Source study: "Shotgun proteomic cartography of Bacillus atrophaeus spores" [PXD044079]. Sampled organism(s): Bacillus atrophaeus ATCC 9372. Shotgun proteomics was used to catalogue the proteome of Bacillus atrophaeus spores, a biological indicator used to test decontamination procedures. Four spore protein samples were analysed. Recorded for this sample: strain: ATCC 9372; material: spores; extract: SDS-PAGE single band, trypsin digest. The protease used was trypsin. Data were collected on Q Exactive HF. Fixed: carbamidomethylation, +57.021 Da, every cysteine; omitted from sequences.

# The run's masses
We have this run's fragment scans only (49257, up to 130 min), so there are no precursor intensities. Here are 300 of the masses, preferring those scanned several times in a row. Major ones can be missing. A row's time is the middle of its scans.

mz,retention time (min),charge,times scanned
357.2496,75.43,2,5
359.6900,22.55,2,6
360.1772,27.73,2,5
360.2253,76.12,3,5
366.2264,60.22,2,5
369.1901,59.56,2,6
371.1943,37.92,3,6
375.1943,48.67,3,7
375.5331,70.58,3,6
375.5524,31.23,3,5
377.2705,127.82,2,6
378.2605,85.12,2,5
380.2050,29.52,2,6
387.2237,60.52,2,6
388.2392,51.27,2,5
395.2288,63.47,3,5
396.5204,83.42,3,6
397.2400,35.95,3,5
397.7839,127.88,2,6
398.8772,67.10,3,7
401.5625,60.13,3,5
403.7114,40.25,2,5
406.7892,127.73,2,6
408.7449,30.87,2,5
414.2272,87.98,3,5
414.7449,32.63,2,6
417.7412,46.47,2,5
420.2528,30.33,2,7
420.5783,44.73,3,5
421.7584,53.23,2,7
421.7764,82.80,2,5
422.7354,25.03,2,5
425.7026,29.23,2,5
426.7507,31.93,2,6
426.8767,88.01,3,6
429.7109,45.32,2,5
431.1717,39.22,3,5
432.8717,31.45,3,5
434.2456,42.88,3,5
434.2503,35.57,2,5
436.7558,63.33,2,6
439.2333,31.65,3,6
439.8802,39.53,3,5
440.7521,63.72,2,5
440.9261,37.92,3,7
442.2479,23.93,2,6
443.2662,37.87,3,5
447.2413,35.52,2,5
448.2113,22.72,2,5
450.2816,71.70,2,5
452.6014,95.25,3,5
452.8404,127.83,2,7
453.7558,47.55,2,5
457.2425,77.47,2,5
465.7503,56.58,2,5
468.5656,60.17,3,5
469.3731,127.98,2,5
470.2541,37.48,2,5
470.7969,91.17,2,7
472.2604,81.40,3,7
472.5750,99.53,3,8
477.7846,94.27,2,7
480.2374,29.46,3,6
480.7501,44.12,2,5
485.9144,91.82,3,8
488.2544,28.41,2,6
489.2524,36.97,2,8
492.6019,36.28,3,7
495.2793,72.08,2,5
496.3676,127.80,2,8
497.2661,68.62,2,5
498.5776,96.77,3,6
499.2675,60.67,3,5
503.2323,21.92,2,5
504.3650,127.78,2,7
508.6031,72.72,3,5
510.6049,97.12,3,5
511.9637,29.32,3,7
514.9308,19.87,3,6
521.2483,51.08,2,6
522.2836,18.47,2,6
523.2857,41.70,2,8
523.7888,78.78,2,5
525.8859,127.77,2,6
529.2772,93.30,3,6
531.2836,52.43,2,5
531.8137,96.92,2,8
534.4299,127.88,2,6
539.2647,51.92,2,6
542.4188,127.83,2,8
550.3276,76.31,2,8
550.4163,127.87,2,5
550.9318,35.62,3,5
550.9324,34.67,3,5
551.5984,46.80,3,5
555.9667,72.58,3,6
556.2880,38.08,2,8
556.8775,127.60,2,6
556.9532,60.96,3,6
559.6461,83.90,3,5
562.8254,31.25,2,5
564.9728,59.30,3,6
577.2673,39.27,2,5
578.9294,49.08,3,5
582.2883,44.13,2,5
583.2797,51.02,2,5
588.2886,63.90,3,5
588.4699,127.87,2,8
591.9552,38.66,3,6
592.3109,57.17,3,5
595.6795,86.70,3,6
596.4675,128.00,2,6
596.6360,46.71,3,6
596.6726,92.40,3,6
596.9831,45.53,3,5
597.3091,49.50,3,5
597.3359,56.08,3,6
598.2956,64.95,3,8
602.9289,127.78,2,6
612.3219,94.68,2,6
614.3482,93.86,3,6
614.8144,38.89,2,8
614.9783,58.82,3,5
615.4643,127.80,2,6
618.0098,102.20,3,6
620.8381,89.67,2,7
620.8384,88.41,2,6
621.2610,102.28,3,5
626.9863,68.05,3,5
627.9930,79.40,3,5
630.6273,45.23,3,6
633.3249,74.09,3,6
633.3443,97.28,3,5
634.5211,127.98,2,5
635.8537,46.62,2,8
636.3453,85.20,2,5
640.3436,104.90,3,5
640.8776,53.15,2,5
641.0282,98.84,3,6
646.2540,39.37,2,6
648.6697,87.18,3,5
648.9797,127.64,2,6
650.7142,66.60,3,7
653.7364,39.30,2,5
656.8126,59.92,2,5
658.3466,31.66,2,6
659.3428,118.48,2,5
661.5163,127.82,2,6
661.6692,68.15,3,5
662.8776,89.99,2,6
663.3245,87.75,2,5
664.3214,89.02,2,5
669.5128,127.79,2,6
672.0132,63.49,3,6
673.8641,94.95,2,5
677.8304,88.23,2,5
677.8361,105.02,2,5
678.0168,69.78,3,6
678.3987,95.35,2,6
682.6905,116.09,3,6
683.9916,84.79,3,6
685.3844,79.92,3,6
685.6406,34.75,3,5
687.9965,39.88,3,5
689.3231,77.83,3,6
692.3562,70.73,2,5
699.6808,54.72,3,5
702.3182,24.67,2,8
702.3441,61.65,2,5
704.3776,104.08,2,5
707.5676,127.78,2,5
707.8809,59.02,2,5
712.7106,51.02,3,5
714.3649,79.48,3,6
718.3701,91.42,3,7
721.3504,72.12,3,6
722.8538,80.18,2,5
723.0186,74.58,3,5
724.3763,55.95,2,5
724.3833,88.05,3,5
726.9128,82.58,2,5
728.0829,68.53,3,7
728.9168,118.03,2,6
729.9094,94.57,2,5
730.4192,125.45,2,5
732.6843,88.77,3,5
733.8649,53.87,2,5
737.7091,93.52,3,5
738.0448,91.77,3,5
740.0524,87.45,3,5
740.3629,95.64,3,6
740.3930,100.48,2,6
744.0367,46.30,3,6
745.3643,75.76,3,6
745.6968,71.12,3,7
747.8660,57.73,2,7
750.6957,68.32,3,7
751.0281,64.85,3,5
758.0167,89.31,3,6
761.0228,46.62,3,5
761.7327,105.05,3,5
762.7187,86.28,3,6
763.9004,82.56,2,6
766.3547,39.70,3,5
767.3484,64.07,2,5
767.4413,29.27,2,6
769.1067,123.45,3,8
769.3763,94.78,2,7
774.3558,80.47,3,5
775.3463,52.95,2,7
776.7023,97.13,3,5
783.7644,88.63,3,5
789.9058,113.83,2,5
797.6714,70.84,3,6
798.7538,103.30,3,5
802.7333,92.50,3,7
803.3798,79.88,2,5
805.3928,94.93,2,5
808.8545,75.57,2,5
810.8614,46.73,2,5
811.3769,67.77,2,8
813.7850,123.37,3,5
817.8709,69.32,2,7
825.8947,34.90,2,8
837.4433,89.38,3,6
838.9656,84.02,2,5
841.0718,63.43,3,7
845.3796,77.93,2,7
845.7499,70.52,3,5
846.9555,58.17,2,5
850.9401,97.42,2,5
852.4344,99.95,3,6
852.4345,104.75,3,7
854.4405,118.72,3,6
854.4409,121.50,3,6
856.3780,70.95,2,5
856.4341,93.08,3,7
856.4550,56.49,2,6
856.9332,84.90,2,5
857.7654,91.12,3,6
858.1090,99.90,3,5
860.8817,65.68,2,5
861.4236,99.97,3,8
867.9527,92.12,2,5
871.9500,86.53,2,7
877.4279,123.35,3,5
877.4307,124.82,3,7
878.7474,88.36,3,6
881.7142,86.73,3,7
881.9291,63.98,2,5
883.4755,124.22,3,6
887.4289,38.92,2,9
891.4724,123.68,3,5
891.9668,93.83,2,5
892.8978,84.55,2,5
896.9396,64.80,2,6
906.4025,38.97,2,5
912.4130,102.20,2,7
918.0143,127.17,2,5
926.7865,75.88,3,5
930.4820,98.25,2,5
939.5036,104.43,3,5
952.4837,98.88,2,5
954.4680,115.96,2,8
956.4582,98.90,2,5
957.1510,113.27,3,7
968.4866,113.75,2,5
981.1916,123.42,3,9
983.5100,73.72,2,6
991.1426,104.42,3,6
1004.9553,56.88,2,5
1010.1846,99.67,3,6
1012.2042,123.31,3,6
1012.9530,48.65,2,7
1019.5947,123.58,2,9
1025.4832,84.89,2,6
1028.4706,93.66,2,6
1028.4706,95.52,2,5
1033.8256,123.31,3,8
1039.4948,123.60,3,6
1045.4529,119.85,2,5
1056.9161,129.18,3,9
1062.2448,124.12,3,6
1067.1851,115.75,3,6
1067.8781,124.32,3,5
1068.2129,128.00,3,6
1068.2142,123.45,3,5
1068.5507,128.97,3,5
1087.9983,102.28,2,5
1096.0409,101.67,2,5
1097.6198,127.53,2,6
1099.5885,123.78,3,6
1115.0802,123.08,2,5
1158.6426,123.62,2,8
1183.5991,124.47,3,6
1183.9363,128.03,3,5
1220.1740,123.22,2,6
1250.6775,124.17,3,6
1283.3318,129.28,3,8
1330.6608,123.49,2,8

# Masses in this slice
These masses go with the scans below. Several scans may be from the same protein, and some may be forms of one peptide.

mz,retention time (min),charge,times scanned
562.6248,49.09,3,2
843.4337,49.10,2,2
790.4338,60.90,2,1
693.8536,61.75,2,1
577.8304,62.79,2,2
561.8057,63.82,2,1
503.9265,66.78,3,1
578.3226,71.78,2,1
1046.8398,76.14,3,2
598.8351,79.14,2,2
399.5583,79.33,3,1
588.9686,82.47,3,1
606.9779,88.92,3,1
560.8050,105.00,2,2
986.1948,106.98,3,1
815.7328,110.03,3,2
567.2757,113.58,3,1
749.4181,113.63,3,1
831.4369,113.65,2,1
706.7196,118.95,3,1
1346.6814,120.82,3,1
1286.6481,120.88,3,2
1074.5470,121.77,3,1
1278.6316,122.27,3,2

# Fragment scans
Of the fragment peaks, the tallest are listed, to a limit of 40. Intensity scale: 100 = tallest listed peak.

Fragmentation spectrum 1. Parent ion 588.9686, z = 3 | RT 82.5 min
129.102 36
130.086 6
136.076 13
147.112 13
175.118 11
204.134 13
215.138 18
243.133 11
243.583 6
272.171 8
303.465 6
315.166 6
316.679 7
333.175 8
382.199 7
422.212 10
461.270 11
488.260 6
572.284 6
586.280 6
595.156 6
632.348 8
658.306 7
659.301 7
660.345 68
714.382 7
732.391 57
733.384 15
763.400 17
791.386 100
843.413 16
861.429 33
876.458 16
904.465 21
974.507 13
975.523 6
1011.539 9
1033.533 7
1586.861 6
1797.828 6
Fragment ions: 791.386 -> b7; 660.345 -> b6; 732.391 -> y7; 129.102 -> y1-H2O; 861.429 -> y8; 904.465 -> b8; 215.138 -> internal IE-CO; 843.413 -> y8-H2O; 974.507 -> y9; 147.112 -> y1; 204.134 -> y2; 461.270 -> y4; 243.133 -> internal IE; 422.212 -> y8-H2O^2; 333.175 -> y3; 632.348 -> a6; 714.382 -> y7-H2O; 572.284 -> b5-NH3; 315.166 -> y3-H2O; 130.086 -> y1-NH3
Top hit: DRIGFAMIEAAEKEGK
How sure: secure

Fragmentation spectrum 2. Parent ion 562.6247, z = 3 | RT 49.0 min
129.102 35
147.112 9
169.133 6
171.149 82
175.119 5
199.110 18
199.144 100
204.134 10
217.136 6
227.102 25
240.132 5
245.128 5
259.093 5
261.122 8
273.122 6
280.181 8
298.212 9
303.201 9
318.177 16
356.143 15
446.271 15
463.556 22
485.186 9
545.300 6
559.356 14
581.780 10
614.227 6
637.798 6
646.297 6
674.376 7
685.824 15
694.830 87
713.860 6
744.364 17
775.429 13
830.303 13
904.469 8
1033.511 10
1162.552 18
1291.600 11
Fragment ions: 199.144 -> b2; 694.830 -> y12^2; 171.149 -> a2; 129.102 -> y1-H2O; 227.102 -> internal PE; 463.556 -> y12^3; 1162.552 -> y10; 744.364 -> y13^2; 318.177 -> y3; 446.271 -> y4; 685.824 -> y12-H2O^2; 356.143 -> internal PEE; 559.356 -> y5; 775.429 -> y7; 1291.600 -> y11; 204.134 -> y2; 581.780 -> y10^2; 1033.511 -> y9; 485.186 -> internal PEEE; 147.112 -> y1; 298.212 -> b3; 280.181 -> y5^2; 904.469 -> y8; 674.376 -> y6; 614.227 -> internal PEEEE; 646.297 -> y11^2; 259.093 -> internal EE
Top hit: VVVPEEEETDIKNGK
How sure: secure

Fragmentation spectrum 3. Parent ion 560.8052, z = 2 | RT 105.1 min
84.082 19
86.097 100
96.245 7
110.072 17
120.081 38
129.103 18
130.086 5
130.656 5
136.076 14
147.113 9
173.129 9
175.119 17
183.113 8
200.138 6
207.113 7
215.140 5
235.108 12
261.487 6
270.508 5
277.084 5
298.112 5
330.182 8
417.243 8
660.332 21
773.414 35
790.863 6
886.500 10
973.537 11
Fragment ions: 86.097 -> L/I immonium; 120.081 -> F immonium; 773.414 -> y6; 660.332 -> y5; 175.119 -> y1; 235.108 -> b2; 973.537 -> y8; 886.500 -> y7; 417.243 -> y3; 330.182 -> b3-H2O; 207.113 -> a2
Top hit: FSILNELER
How sure: secure

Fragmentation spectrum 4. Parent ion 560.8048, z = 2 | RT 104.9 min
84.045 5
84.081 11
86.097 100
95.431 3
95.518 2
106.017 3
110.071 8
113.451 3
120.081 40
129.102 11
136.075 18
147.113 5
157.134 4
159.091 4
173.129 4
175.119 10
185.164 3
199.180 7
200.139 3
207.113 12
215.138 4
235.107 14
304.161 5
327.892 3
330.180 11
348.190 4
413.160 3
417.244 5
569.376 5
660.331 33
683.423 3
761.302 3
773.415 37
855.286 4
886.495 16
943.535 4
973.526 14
The same precursor as scan 3 and at about the same time. Recurring here: that scan's b2, y1, y3, y5, y6, y7 and y8.
Fragment ions: 86.097 -> L/I immonium; 120.081 -> F immonium; 773.415 -> y6; 660.331 -> y5; 886.495 -> y7; 973.526 -> y8; 235.107 -> b2; 207.113 -> a2; 330.180 -> b3-H2O; 175.119 -> y1; 84.045 -> E-H2O immonium; 304.161 -> y2; 417.244 -> y3; 348.190 -> b3
Top hit: FSILNELER
How sure: secure

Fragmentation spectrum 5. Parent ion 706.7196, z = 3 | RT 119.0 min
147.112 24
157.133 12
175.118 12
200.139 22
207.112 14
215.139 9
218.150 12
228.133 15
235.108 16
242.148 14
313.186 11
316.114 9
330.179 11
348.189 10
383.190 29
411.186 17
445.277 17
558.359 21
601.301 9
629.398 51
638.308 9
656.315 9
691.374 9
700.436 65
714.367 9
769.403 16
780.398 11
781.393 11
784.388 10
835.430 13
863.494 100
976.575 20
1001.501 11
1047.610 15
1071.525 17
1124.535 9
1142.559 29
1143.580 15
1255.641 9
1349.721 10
Fragment ions: 863.494 -> y8; 700.436 -> y7; 629.398 -> y6; 1142.559 -> b13; 147.112 -> y1; 200.139 -> y2-H2O; 558.359 -> y5; 976.575 -> y9; 445.277 -> y4; 1071.525 -> b12; 411.186 -> b4-H2O; 769.403 -> b8; 235.108 -> internal YA; 1047.610 -> y10; 228.133 -> internal QV; 207.112 -> internal YA-CO; 242.148 -> internal LQ; 218.150 -> y2; 313.186 -> internal ALQ; 348.189 -> internal AIY; 1349.721 -> y14; 656.315 -> b7; 1124.535 -> b13-H2O; 316.114 -> b3; 1255.641 -> b14; 638.308 -> b7-H2O
Top hit: EEGILGGISSGAAIYAALQVAK
How sure: secure

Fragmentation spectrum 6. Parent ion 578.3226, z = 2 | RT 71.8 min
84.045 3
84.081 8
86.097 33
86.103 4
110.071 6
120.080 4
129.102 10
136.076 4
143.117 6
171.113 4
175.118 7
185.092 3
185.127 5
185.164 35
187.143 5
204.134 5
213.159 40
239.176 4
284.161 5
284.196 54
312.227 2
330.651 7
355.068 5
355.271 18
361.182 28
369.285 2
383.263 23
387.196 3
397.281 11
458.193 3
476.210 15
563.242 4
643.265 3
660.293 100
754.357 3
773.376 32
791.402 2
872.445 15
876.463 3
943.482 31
Fragment ions: 660.293 -> y6; 284.196 -> b3; 213.159 -> b2; 185.164 -> a2; 86.097 -> L/I immonium; 773.376 -> y7; 943.482 -> y9; 361.182 -> y3; 383.263 -> b4; 355.271 -> a4; 476.210 -> y4; 872.445 -> y8; 397.281 -> internal LAVI; 330.651 -> y6^2; 175.118 -> y1; 143.117 -> internal AV-CO; 185.127 -> internal LA; 563.242 -> y5; 171.113 -> internal AV; 643.265 -> y6-NH3; 387.196 -> y7^2; 458.193 -> y4-H2O; 84.045 -> E-H2O immonium; 185.092 -> internal PS
Top hit: VLAVIPSN(+0.98)GER
How sure: secure

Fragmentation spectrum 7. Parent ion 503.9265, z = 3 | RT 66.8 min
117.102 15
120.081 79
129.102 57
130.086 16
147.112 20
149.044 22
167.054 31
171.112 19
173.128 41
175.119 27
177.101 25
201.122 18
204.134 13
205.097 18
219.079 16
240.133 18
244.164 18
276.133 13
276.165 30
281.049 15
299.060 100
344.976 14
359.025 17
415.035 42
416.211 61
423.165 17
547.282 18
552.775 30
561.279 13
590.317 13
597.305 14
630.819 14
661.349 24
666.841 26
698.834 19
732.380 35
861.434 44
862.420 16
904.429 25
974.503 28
Compared with scan 1, this peptide measures about 255.13 Da lighter. The peaks in common include scan 1's y1, y2, y7, y8 and y9.
Fragment ions: 120.081 -> F immonium; 129.102 -> y1-H2O; 861.434 -> y8; 732.380 -> y7; 552.775 -> y10-NH3^2; 974.503 -> y9; 666.841 -> y13-CH4SO^2; 661.349 -> y6; 147.112 -> y1; 698.834 -> y13^2; 171.112 -> b2; 423.165 -> internal GFAM(+15.99); 130.086 -> y1-NH3; 276.133 -> internal GFA; 590.317 -> y5; 561.279 -> y10^2; 204.134 -> y2
Top hit: IGFAM(+15.99)IEAAEKEGK
How sure: secure

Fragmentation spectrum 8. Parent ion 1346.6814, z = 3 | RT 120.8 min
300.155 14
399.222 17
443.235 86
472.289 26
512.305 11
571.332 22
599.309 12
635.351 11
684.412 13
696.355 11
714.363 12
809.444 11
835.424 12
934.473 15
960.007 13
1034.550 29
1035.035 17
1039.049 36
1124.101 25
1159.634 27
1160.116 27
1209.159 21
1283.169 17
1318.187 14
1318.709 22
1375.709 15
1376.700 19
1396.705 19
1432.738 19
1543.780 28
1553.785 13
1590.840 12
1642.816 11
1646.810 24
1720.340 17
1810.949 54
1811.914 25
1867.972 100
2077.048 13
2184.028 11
Fragment ions: 1039.049 -> y21^2; 1159.634 -> y24^2; 472.289 -> y4; 1124.101 -> y23^2; 1646.810 -> y33^2; 1209.159 -> y25^2; 399.222 -> internal GEVL; 1720.340 -> y34^2; 1375.709 -> y28^2; 300.155 -> internal LDA; 1318.187 -> y27^2; 960.007 -> y19^2; 1553.785 -> y31^2; 2077.048 -> y21; 835.424 -> y7; 1590.840 -> y15; 599.309 -> b5; 635.351 -> y5
Top hit: EIVEQFGEDQLDAFVAGIGTGGTITGAGEVLKEAYPSIR
How sure: probable

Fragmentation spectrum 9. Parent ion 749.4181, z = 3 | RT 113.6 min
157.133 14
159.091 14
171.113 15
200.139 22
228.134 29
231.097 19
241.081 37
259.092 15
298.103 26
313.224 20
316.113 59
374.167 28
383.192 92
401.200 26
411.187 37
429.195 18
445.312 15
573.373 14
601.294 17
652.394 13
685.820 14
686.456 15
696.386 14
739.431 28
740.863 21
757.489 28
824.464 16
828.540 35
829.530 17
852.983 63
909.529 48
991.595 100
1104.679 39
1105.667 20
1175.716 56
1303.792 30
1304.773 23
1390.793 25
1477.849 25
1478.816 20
Relative to scan 5, this peptide measures about 128.10 Da heavier. Recurring here: scan 5's b3. Shifted by that mass: that scan's y4 to 573.373 (y5 here), y5 to 686.456 (y6 here), y6 to 757.489 (y7 here), y7 to 828.540 (y8 here), y8 to 991.595 (y9 here).
Fragment ions: 991.595 -> y9; 852.983 -> y18^2; 316.113 -> b3; 1175.716 -> y11; 909.529 -> y19^2; 1104.679 -> y10; 411.187 -> b4-H2O; 241.081 -> b2-H2O; 828.540 -> y8; 1303.792 -> y13; 228.134 -> internal QV; 739.431 -> y15^2; 757.489 -> y7; 298.103 -> b3-H2O; 1477.849 -> y15; 1390.793 -> y14; 200.139 -> internal AK; 231.097 -> a2; 429.195 -> b4; 824.464 -> y17^2; 686.456 -> y6; 259.092 -> b2; 171.113 -> internal GI; 445.312 -> y4; 573.373 -> y5; 652.394 -> y13^2
Top hit: EEGILGGISSGAAIYAALQVAKK
How sure: secure

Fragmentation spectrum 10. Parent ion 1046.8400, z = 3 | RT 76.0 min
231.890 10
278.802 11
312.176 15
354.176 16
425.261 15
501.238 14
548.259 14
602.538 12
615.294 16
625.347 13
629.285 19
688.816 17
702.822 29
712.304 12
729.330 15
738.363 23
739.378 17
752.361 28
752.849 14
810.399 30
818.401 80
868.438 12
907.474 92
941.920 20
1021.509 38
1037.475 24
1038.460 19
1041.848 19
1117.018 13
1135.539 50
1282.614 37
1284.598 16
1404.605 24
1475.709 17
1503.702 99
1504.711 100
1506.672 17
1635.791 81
Fragment ions: 1504.711 -> b13 M+1; 1503.702 -> b13; 907.474 -> y8; 1635.791 -> y14; 818.401 -> y14^2; 1135.539 -> y10; 1021.509 -> y9; 1282.614 -> y11; 702.822 -> b12^2; 752.361 -> b13^2; 1037.475 -> b9; 629.285 -> b11^2; 739.378 -> y6; 1475.709 -> a13; 1284.598 -> y22^2; 354.176 -> internal PQQ; 425.261 -> y3; 729.330 -> internal PQQFNN; 312.176 -> y2; 625.347 -> y5
Top hit: KAEELAEEHGYFVPQQFNNPANAEIHR
How sure: secure

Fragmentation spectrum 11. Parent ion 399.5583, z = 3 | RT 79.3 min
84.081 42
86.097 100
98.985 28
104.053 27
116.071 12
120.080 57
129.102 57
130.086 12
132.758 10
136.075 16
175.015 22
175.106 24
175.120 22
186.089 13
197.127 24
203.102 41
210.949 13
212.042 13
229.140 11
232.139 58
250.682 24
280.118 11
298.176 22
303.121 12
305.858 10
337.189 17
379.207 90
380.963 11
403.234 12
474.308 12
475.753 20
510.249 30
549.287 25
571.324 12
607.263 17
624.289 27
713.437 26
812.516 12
Fragment ions: 379.207 -> y3; 232.139 -> y2; 120.080 -> F immonium; 84.081 -> K-NH3 immonium; 510.249 -> y4; 104.053 -> M immonium; 624.289 -> y5; 175.120 -> y1; 607.263 -> y5-NH3; 474.308 -> b4; 229.140 -> b4-NH3^2
Top hit: VKVFVNMFGR
How sure: secure

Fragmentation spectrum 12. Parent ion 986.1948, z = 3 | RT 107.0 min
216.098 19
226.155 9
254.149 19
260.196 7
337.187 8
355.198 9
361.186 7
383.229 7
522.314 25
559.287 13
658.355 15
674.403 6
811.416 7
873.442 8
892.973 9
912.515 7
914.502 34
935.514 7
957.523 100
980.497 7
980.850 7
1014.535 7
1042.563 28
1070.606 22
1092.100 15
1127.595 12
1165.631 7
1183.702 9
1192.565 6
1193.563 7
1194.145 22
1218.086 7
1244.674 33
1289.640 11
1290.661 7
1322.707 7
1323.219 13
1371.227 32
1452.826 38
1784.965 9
Fragment ions: 957.523 -> y9; 1452.826 -> y14; 1244.674 -> y26^2; 1371.227 -> y29^2; 1042.563 -> y22^2; 1194.145 -> y25^2; 1070.606 -> y10; 254.149 -> internal PGV; 216.098 -> b2; 1092.100 -> y23^2; 1323.219 -> y28^2 M+1; 559.287 -> internal PGVTGF; 355.198 -> internal TPGV; 226.155 -> internal KP; 1183.702 -> y11; 873.442 -> b9; 361.186 -> internal GFVG; 260.196 -> y2; 383.229 -> internal PTAL; 1322.707 -> y28^2; 1165.631 -> y24^2; 674.403 -> y6
Top hit: NTPGVTGFVGSAGSGSKPTALLPGEAETILK
How sure: probable

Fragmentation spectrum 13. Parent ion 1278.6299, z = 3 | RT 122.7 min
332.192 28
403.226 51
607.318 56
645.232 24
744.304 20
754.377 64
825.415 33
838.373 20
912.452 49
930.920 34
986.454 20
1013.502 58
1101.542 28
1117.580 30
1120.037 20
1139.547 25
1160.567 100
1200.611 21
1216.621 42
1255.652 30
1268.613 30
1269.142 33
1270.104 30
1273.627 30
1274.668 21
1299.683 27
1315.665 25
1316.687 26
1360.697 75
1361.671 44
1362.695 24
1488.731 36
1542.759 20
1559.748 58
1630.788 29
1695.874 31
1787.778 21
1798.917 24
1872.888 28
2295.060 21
Fragment ions: no assignments
Top hit: none found

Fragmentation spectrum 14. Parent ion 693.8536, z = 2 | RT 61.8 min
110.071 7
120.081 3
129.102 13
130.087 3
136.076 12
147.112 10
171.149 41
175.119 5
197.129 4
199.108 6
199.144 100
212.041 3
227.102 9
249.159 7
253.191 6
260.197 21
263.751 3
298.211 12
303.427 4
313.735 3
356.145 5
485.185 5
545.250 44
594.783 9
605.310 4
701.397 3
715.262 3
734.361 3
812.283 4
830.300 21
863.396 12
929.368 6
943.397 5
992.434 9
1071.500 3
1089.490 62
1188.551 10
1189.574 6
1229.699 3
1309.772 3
Against scan 2, this peptide measures about 299.16 Da lighter. The peaks in common include that scan's b2, b3 and y1. Shifted by that mass: scan 2's y5 to 260.197 (y2 here), y8 to 605.310 (y5 here), y9 to 734.361 (y6 here), y10 to 863.396 (y7 here), y11 to 992.434 (y8 here).
Fragment ions: 199.144 -> b2; 1089.490 -> y9; 545.250 -> y9^2; 171.149 -> a2; 260.197 -> y2; 129.102 -> y1-H2O; 863.396 -> y7; 298.211 -> b3; 147.112 -> y1; 1188.551 -> y10; 594.783 -> y10^2; 227.102 -> internal PE; 992.434 -> y8; 199.108 -> internal PE-CO; 485.185 -> internal PEEE; 356.145 -> internal PEE; 197.129 -> internal VP; 605.310 -> y5; 130.087 -> y1-NH3; 734.361 -> y6
Top hit: VVVPEEEETDIK
How sure: secure

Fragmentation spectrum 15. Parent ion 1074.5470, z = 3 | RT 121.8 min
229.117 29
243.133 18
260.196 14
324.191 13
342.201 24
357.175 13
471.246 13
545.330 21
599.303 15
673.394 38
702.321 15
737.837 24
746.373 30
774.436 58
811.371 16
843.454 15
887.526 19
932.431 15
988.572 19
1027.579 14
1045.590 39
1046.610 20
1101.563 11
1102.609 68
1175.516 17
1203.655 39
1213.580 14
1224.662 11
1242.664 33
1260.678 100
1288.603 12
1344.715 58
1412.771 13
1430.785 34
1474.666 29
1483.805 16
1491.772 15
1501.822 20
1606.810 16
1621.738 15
Fragment ions: 1260.678 -> y14; 1102.609 -> y12; 774.436 -> y8; 1045.590 -> y11; 1203.655 -> y13; 673.394 -> y7; 1430.785 -> y16; 1242.664 -> y14-H2O; 746.373 -> b6; 1474.666 -> b13; 229.117 -> internal VE; 342.201 -> b3; 545.330 -> y5; 1501.822 -> y17; 988.572 -> y10; 887.526 -> y9; 243.133 -> b2; 1175.516 -> b10; 1483.805 -> y17-H2O; 599.303 -> b5; 1621.738 -> b14; 932.431 -> b8; 260.196 -> y2; 1027.579 -> y11-H2O; 357.175 -> internal VEQ; 471.246 -> b4; 324.191 -> b3-H2O; 1412.771 -> y16-H2O; 1288.603 -> b11
Top hit: EIVEQFGEDQLDAFVAGIGTGGTITGAGEVLK
How sure: secure

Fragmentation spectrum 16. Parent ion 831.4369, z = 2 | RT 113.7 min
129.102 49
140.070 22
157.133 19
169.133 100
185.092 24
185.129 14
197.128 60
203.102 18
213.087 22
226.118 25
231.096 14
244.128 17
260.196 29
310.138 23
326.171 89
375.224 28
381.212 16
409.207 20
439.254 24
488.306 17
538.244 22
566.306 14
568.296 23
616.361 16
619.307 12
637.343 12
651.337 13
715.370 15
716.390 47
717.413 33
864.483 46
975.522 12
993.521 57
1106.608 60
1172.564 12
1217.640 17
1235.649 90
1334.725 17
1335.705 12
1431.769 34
Fragment ions: 169.133 -> internal PV-CO; 1235.649 -> y10; 326.171 -> internal PVE; 197.128 -> internal PV; 1106.608 -> y9; 993.521 -> y8; 716.390 -> y12^2; 864.483 -> y7; 1431.769 -> y12; 717.413 -> y6; 260.196 -> y2; 375.224 -> y3; 439.254 -> internal PVEL; 310.138 -> b3-H2O; 568.296 -> internal PVELE; 213.087 -> b2-H2O; 538.244 -> b5-H2O; 409.207 -> b4-H2O; 203.102 -> a2; 1217.640 -> y10-H2O; 1334.725 -> y11; 488.306 -> y4; 244.128 -> internal DK; 616.361 -> y5; 715.370 -> internal PVELEF; 231.096 -> b2; 651.337 -> b6-H2O; 975.522 -> y8-H2O
Top hit: ETPVELEFTQIDKL
How sure: secure

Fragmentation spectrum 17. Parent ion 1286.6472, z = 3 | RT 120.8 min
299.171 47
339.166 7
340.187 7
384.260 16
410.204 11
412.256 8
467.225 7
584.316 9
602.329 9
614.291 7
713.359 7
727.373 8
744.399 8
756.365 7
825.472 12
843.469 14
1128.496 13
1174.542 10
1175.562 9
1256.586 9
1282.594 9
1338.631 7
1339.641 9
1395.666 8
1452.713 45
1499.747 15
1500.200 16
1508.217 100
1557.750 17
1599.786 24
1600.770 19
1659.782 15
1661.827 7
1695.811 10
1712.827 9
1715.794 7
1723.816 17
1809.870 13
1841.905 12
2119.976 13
Fragment ions: 1508.217 -> y25^2; 299.171 -> b3; 1452.713 -> y12; 1599.786 -> y13; 1557.750 -> y26^2; 1723.816 -> y30^2; 384.260 -> a4; 1499.747 -> y25-NH3^2; 1659.782 -> y28^2; 843.469 -> b9; 1128.496 -> y9; 2119.976 -> y17; 1841.905 -> y15; 825.472 -> b9-H2O; 1695.811 -> y14-NH3; 1174.542 -> y19^2; 1256.586 -> y10; 412.256 -> b4; 744.399 -> b8; 727.373 -> b8-NH3; 756.365 -> y6; 1338.631 -> y22^2; 340.187 -> internal PEI
Top hit: IQGIGAGFVPEILNTEVYDEIFPVKNEEAFEYAR
How sure: probable

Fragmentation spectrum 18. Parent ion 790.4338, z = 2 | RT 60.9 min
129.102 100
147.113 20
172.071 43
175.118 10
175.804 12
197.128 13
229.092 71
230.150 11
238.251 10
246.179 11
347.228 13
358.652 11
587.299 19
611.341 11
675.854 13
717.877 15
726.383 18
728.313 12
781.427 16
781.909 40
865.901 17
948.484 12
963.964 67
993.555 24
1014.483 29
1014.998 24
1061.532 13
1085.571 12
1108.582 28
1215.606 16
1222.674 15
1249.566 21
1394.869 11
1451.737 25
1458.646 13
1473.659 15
Fragment ions: 129.102 -> y1-H2O; 781.909 -> precursor-NH3^2; 1108.582 -> y9; 1451.737 -> y12; 993.555 -> y8; 147.113 -> y1; 587.299 -> b5; 726.383 -> y12^2; 1215.606 -> b10-H2O; 781.427 -> precursor-H2O^2; 717.877 -> y12-NH3^2; 675.854 -> y11^2; 347.228 -> y3; 230.150 -> b2; 611.341 -> y10^2; 246.179 -> y2
Top hit: KTEIDFELKETVK
How sure: secure

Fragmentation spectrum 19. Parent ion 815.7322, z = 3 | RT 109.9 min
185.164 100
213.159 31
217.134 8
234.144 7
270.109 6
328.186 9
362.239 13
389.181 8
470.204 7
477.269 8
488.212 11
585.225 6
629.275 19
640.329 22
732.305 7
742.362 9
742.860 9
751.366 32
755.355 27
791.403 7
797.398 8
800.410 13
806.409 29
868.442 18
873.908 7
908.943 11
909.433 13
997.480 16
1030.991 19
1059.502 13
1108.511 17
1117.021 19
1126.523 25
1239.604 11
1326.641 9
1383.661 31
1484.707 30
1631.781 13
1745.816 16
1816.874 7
Fragment ions: 185.164 -> a2; 1383.661 -> y12; 213.159 -> b2; 1484.707 -> y13; 755.355 -> y6; 1126.523 -> y9; 640.329 -> y5; 1117.021 -> y20^2; 1030.991 -> y18^2; 868.442 -> y7; 1108.511 -> y9-H2O; 1745.816 -> y15; 997.480 -> y8; 362.239 -> y3; 1059.502 -> y19^2; 1631.781 -> y14; 1239.604 -> y10; 742.860 -> y13^2; 1326.641 -> y11; 328.186 -> b3; 477.269 -> y4; 1816.874 -> y16; 234.144 -> y2; 270.109 -> internal DGP
Top hit: VIDGPFANFTGSIEEIDYDKSK
How sure: secure

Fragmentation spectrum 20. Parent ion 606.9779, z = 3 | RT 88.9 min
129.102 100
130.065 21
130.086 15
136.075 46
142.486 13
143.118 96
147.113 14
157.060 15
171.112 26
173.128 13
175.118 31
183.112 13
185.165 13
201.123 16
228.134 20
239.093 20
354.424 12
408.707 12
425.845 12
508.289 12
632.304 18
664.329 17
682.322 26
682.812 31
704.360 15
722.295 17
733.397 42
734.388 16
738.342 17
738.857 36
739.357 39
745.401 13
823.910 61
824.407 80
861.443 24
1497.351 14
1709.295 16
Fragment ions: no assignments
Top hit: none found

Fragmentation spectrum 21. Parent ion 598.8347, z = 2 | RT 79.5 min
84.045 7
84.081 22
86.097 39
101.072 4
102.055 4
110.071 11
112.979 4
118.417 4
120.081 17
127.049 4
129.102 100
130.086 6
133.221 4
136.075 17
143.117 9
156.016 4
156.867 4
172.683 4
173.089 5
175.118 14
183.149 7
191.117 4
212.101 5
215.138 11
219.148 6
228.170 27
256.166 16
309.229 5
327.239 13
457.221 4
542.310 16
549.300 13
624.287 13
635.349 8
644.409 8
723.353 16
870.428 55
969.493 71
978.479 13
Fragment ions: 969.493 -> y8; 870.428 -> y7; 228.170 -> b2; 84.081 -> K-NH3 immonium; 120.081 -> F immonium; 723.353 -> y6; 175.118 -> y1; 549.300 -> y9^2; 624.287 -> y5; 327.239 -> b3; 309.229 -> b3-H2O
Top hit: VKVFVNMFGR
How sure: secure

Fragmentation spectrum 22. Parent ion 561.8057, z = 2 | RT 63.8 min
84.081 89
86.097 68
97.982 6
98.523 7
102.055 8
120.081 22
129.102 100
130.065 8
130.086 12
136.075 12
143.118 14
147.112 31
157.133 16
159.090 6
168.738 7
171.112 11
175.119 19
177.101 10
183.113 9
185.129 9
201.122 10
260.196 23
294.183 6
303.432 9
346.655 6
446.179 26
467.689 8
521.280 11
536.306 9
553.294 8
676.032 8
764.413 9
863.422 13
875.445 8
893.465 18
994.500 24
Against scan 18, this peptide measures about 457.26 Da lighter. The peaks in common include scan 18's y1. Moved by the same mass: that scan's y8 to 536.306 (y4 here), y12 to 994.500 (y8 here).
Fragment ions: 129.102 -> y1-H2O; 84.081 -> K-NH3 immonium; 86.097 -> L/I immonium; 147.112 -> y1; 994.500 -> y8; 260.196 -> y2; 120.081 -> F immonium; 893.465 -> y7; 863.422 -> b7; 130.086 -> y1-NH3; 764.413 -> y6; 536.306 -> y4; 553.294 -> precursor-NH3^2; 102.055 -> E immonium; 875.445 -> y7-H2O
Top hit: KTEIDFELK
How sure: secure

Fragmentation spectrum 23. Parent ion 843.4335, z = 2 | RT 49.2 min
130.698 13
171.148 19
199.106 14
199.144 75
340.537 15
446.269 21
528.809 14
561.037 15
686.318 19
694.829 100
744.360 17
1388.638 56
Same neutral mass as scan 2, in a different charge state and at about the same time. Shared peaks include scan 2's b2, y4, y12^2 and y13^2.
Fragment ions: 694.829 -> y12^2; 199.144 -> b2; 1388.638 -> y12; 446.269 -> y4; 171.148 -> a2; 686.318 -> y12-NH3^2; 744.360 -> y13^2
Top hit: VVVPEEEETDIKNGK
How sure: uncertain

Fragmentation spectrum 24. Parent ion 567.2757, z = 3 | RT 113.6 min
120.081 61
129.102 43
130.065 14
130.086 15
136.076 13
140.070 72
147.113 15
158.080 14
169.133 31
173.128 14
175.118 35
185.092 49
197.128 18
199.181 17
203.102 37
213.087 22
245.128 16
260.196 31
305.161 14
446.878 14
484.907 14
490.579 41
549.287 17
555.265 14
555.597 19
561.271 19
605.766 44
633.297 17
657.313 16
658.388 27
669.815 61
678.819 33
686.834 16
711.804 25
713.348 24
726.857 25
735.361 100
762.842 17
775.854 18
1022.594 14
Fragment ions: 735.361 -> y12^2; 120.081 -> F immonium; 490.579 -> y12^3; 203.102 -> a2; 260.196 -> y2; 726.857 -> y12-NH3^2; 213.087 -> b2-H2O; 561.271 -> precursor-H2O^3; 775.854 -> b13-H2O^2; 686.834 -> y11^2
Top hit: ETPVELEFTQIDKL, carrying a calcium ion in place of two protons (+37.947 Da) at an undetermined site
How sure: outside chance

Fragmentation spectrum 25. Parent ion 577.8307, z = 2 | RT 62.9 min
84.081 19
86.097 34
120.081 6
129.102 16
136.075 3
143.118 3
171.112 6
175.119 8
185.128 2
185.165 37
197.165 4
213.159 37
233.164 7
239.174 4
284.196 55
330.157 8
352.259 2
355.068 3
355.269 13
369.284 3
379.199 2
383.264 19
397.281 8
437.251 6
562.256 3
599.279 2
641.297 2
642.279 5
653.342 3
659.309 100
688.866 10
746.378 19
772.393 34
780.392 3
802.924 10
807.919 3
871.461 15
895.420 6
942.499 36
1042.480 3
Compared with scan 6, the neutral mass is about 0.98 Da lighter. Recurring here: scan 6's b2, b3, b4 and y1. Moved by the same mass, divided by the ion's charge: scan 6's y5 to 562.256, y6 to 659.309, y6^2 to 330.157, y7 to 772.393, y8 to 871.461.
Fragment ions: 659.309 -> y6; 284.196 -> b3; 185.165 -> a2; 213.159 -> b2; 942.499 -> y9; 772.393 -> y7; 86.097 -> L/I immonium; 383.264 -> b4; 871.461 -> y8; 355.269 -> a4; 175.119 -> y1; 330.157 -> y6^2; 397.281 -> internal LAVI; 171.112 -> internal AV; 642.279 -> y6-NH3; 143.118 -> internal AV-CO; 562.256 -> y5; 185.128 -> internal LA; 641.297 -> y6-H2O
Top hit: VLAVIPSNGER
How sure: secure

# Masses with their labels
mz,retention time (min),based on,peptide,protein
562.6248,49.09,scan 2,VVVPEEEETDIKNGK,nusG
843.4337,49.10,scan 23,VVVPEEEETDIKNGK (uncertain),"nusG, if the peptide is right"
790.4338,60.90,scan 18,KTEIDFELKETVK,nusG
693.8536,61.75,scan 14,VVVPEEEETDIK,nusG
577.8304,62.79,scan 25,VLAVIPSNGER,Cysteine synthase (A0ABN3ZKM5)
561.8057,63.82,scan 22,KTEIDFELK,nusG
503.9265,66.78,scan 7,IGFAM(+15.99)IEAAEKEGK,Cysteine synthase (A0ABN3ZKM5)
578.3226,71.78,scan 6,VLAVIPSN(+0.98)GER,Cysteine synthase (A0ABN3ZKM5)
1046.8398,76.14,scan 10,KAEELAEEHGYFVPQQFNNPANAEIHR,Cysteine synthase (A0ABN3ZKM5)
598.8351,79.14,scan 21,VKVFVNMFGR,nusG
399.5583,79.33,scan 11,VKVFVNMFGR,nusG
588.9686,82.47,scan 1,DRIGFAMIEAAEKEGK,Cysteine synthase (A0ABN3ZKM5)
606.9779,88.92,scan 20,unlabelled,-
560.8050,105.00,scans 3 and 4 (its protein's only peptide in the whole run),FSILNELER,hisI (rests on one peptide)
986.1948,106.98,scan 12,NTPGVTGFVGSAGSGSKPTALLPGEAETILK,nusG
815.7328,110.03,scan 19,VIDGPFANFTGSIEEIDYDKSK,nusG
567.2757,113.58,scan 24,ETPVELEFTQIDKL + a calcium ion in place of two protons (+37.947 Da) (site open) (only a guess),"nusG, if the peptide is right"
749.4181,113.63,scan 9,EEGILGGISSGAAIYAALQVAKK,Cysteine synthase (A0ABN3ZKM5)
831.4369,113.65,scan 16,ETPVELEFTQIDKL,nusG
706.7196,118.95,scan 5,EEGILGGISSGAAIYAALQVAK,Cysteine synthase (A0ABN3ZKM5)
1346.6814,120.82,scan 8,EIVEQFGEDQLDAFVAGIGTGGTITGAGEVLKEAYPSIR,Cysteine synthase (A0ABN3ZKM5)
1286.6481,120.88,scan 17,IQGIGAGFVPEILNTEVYDEIFPVKNEEAFEYAR,Cysteine synthase (A0ABN3ZKM5)
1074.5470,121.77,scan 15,EIVEQFGEDQLDAFVAGIGTGGTITGAGEVLK,Cysteine synthase (A0ABN3ZKM5)
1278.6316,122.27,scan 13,unlabelled,-

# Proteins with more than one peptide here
- Scans 1, 5, 6, 7, 8, 9, 10, 15, 17 and 25: 9 peptides of Cysteine synthase (BATR1942_18975, A0ABN3ZKM5). These scans cover residues 46-61, 129-155, 161-199, 221-254, 259-281 and 288-298 of its 308 residues.
- Scans 2, 11, 12, 14, 16, 18, 19, 21 and 22: 8 peptides of Transcription termination/antitermination protein NusG (nusG, A0ABM5M3M5). These scans cover residues 38-52, 81-111 and 119-177 of its 177 residues. Scans 23 and 24 may belong here too.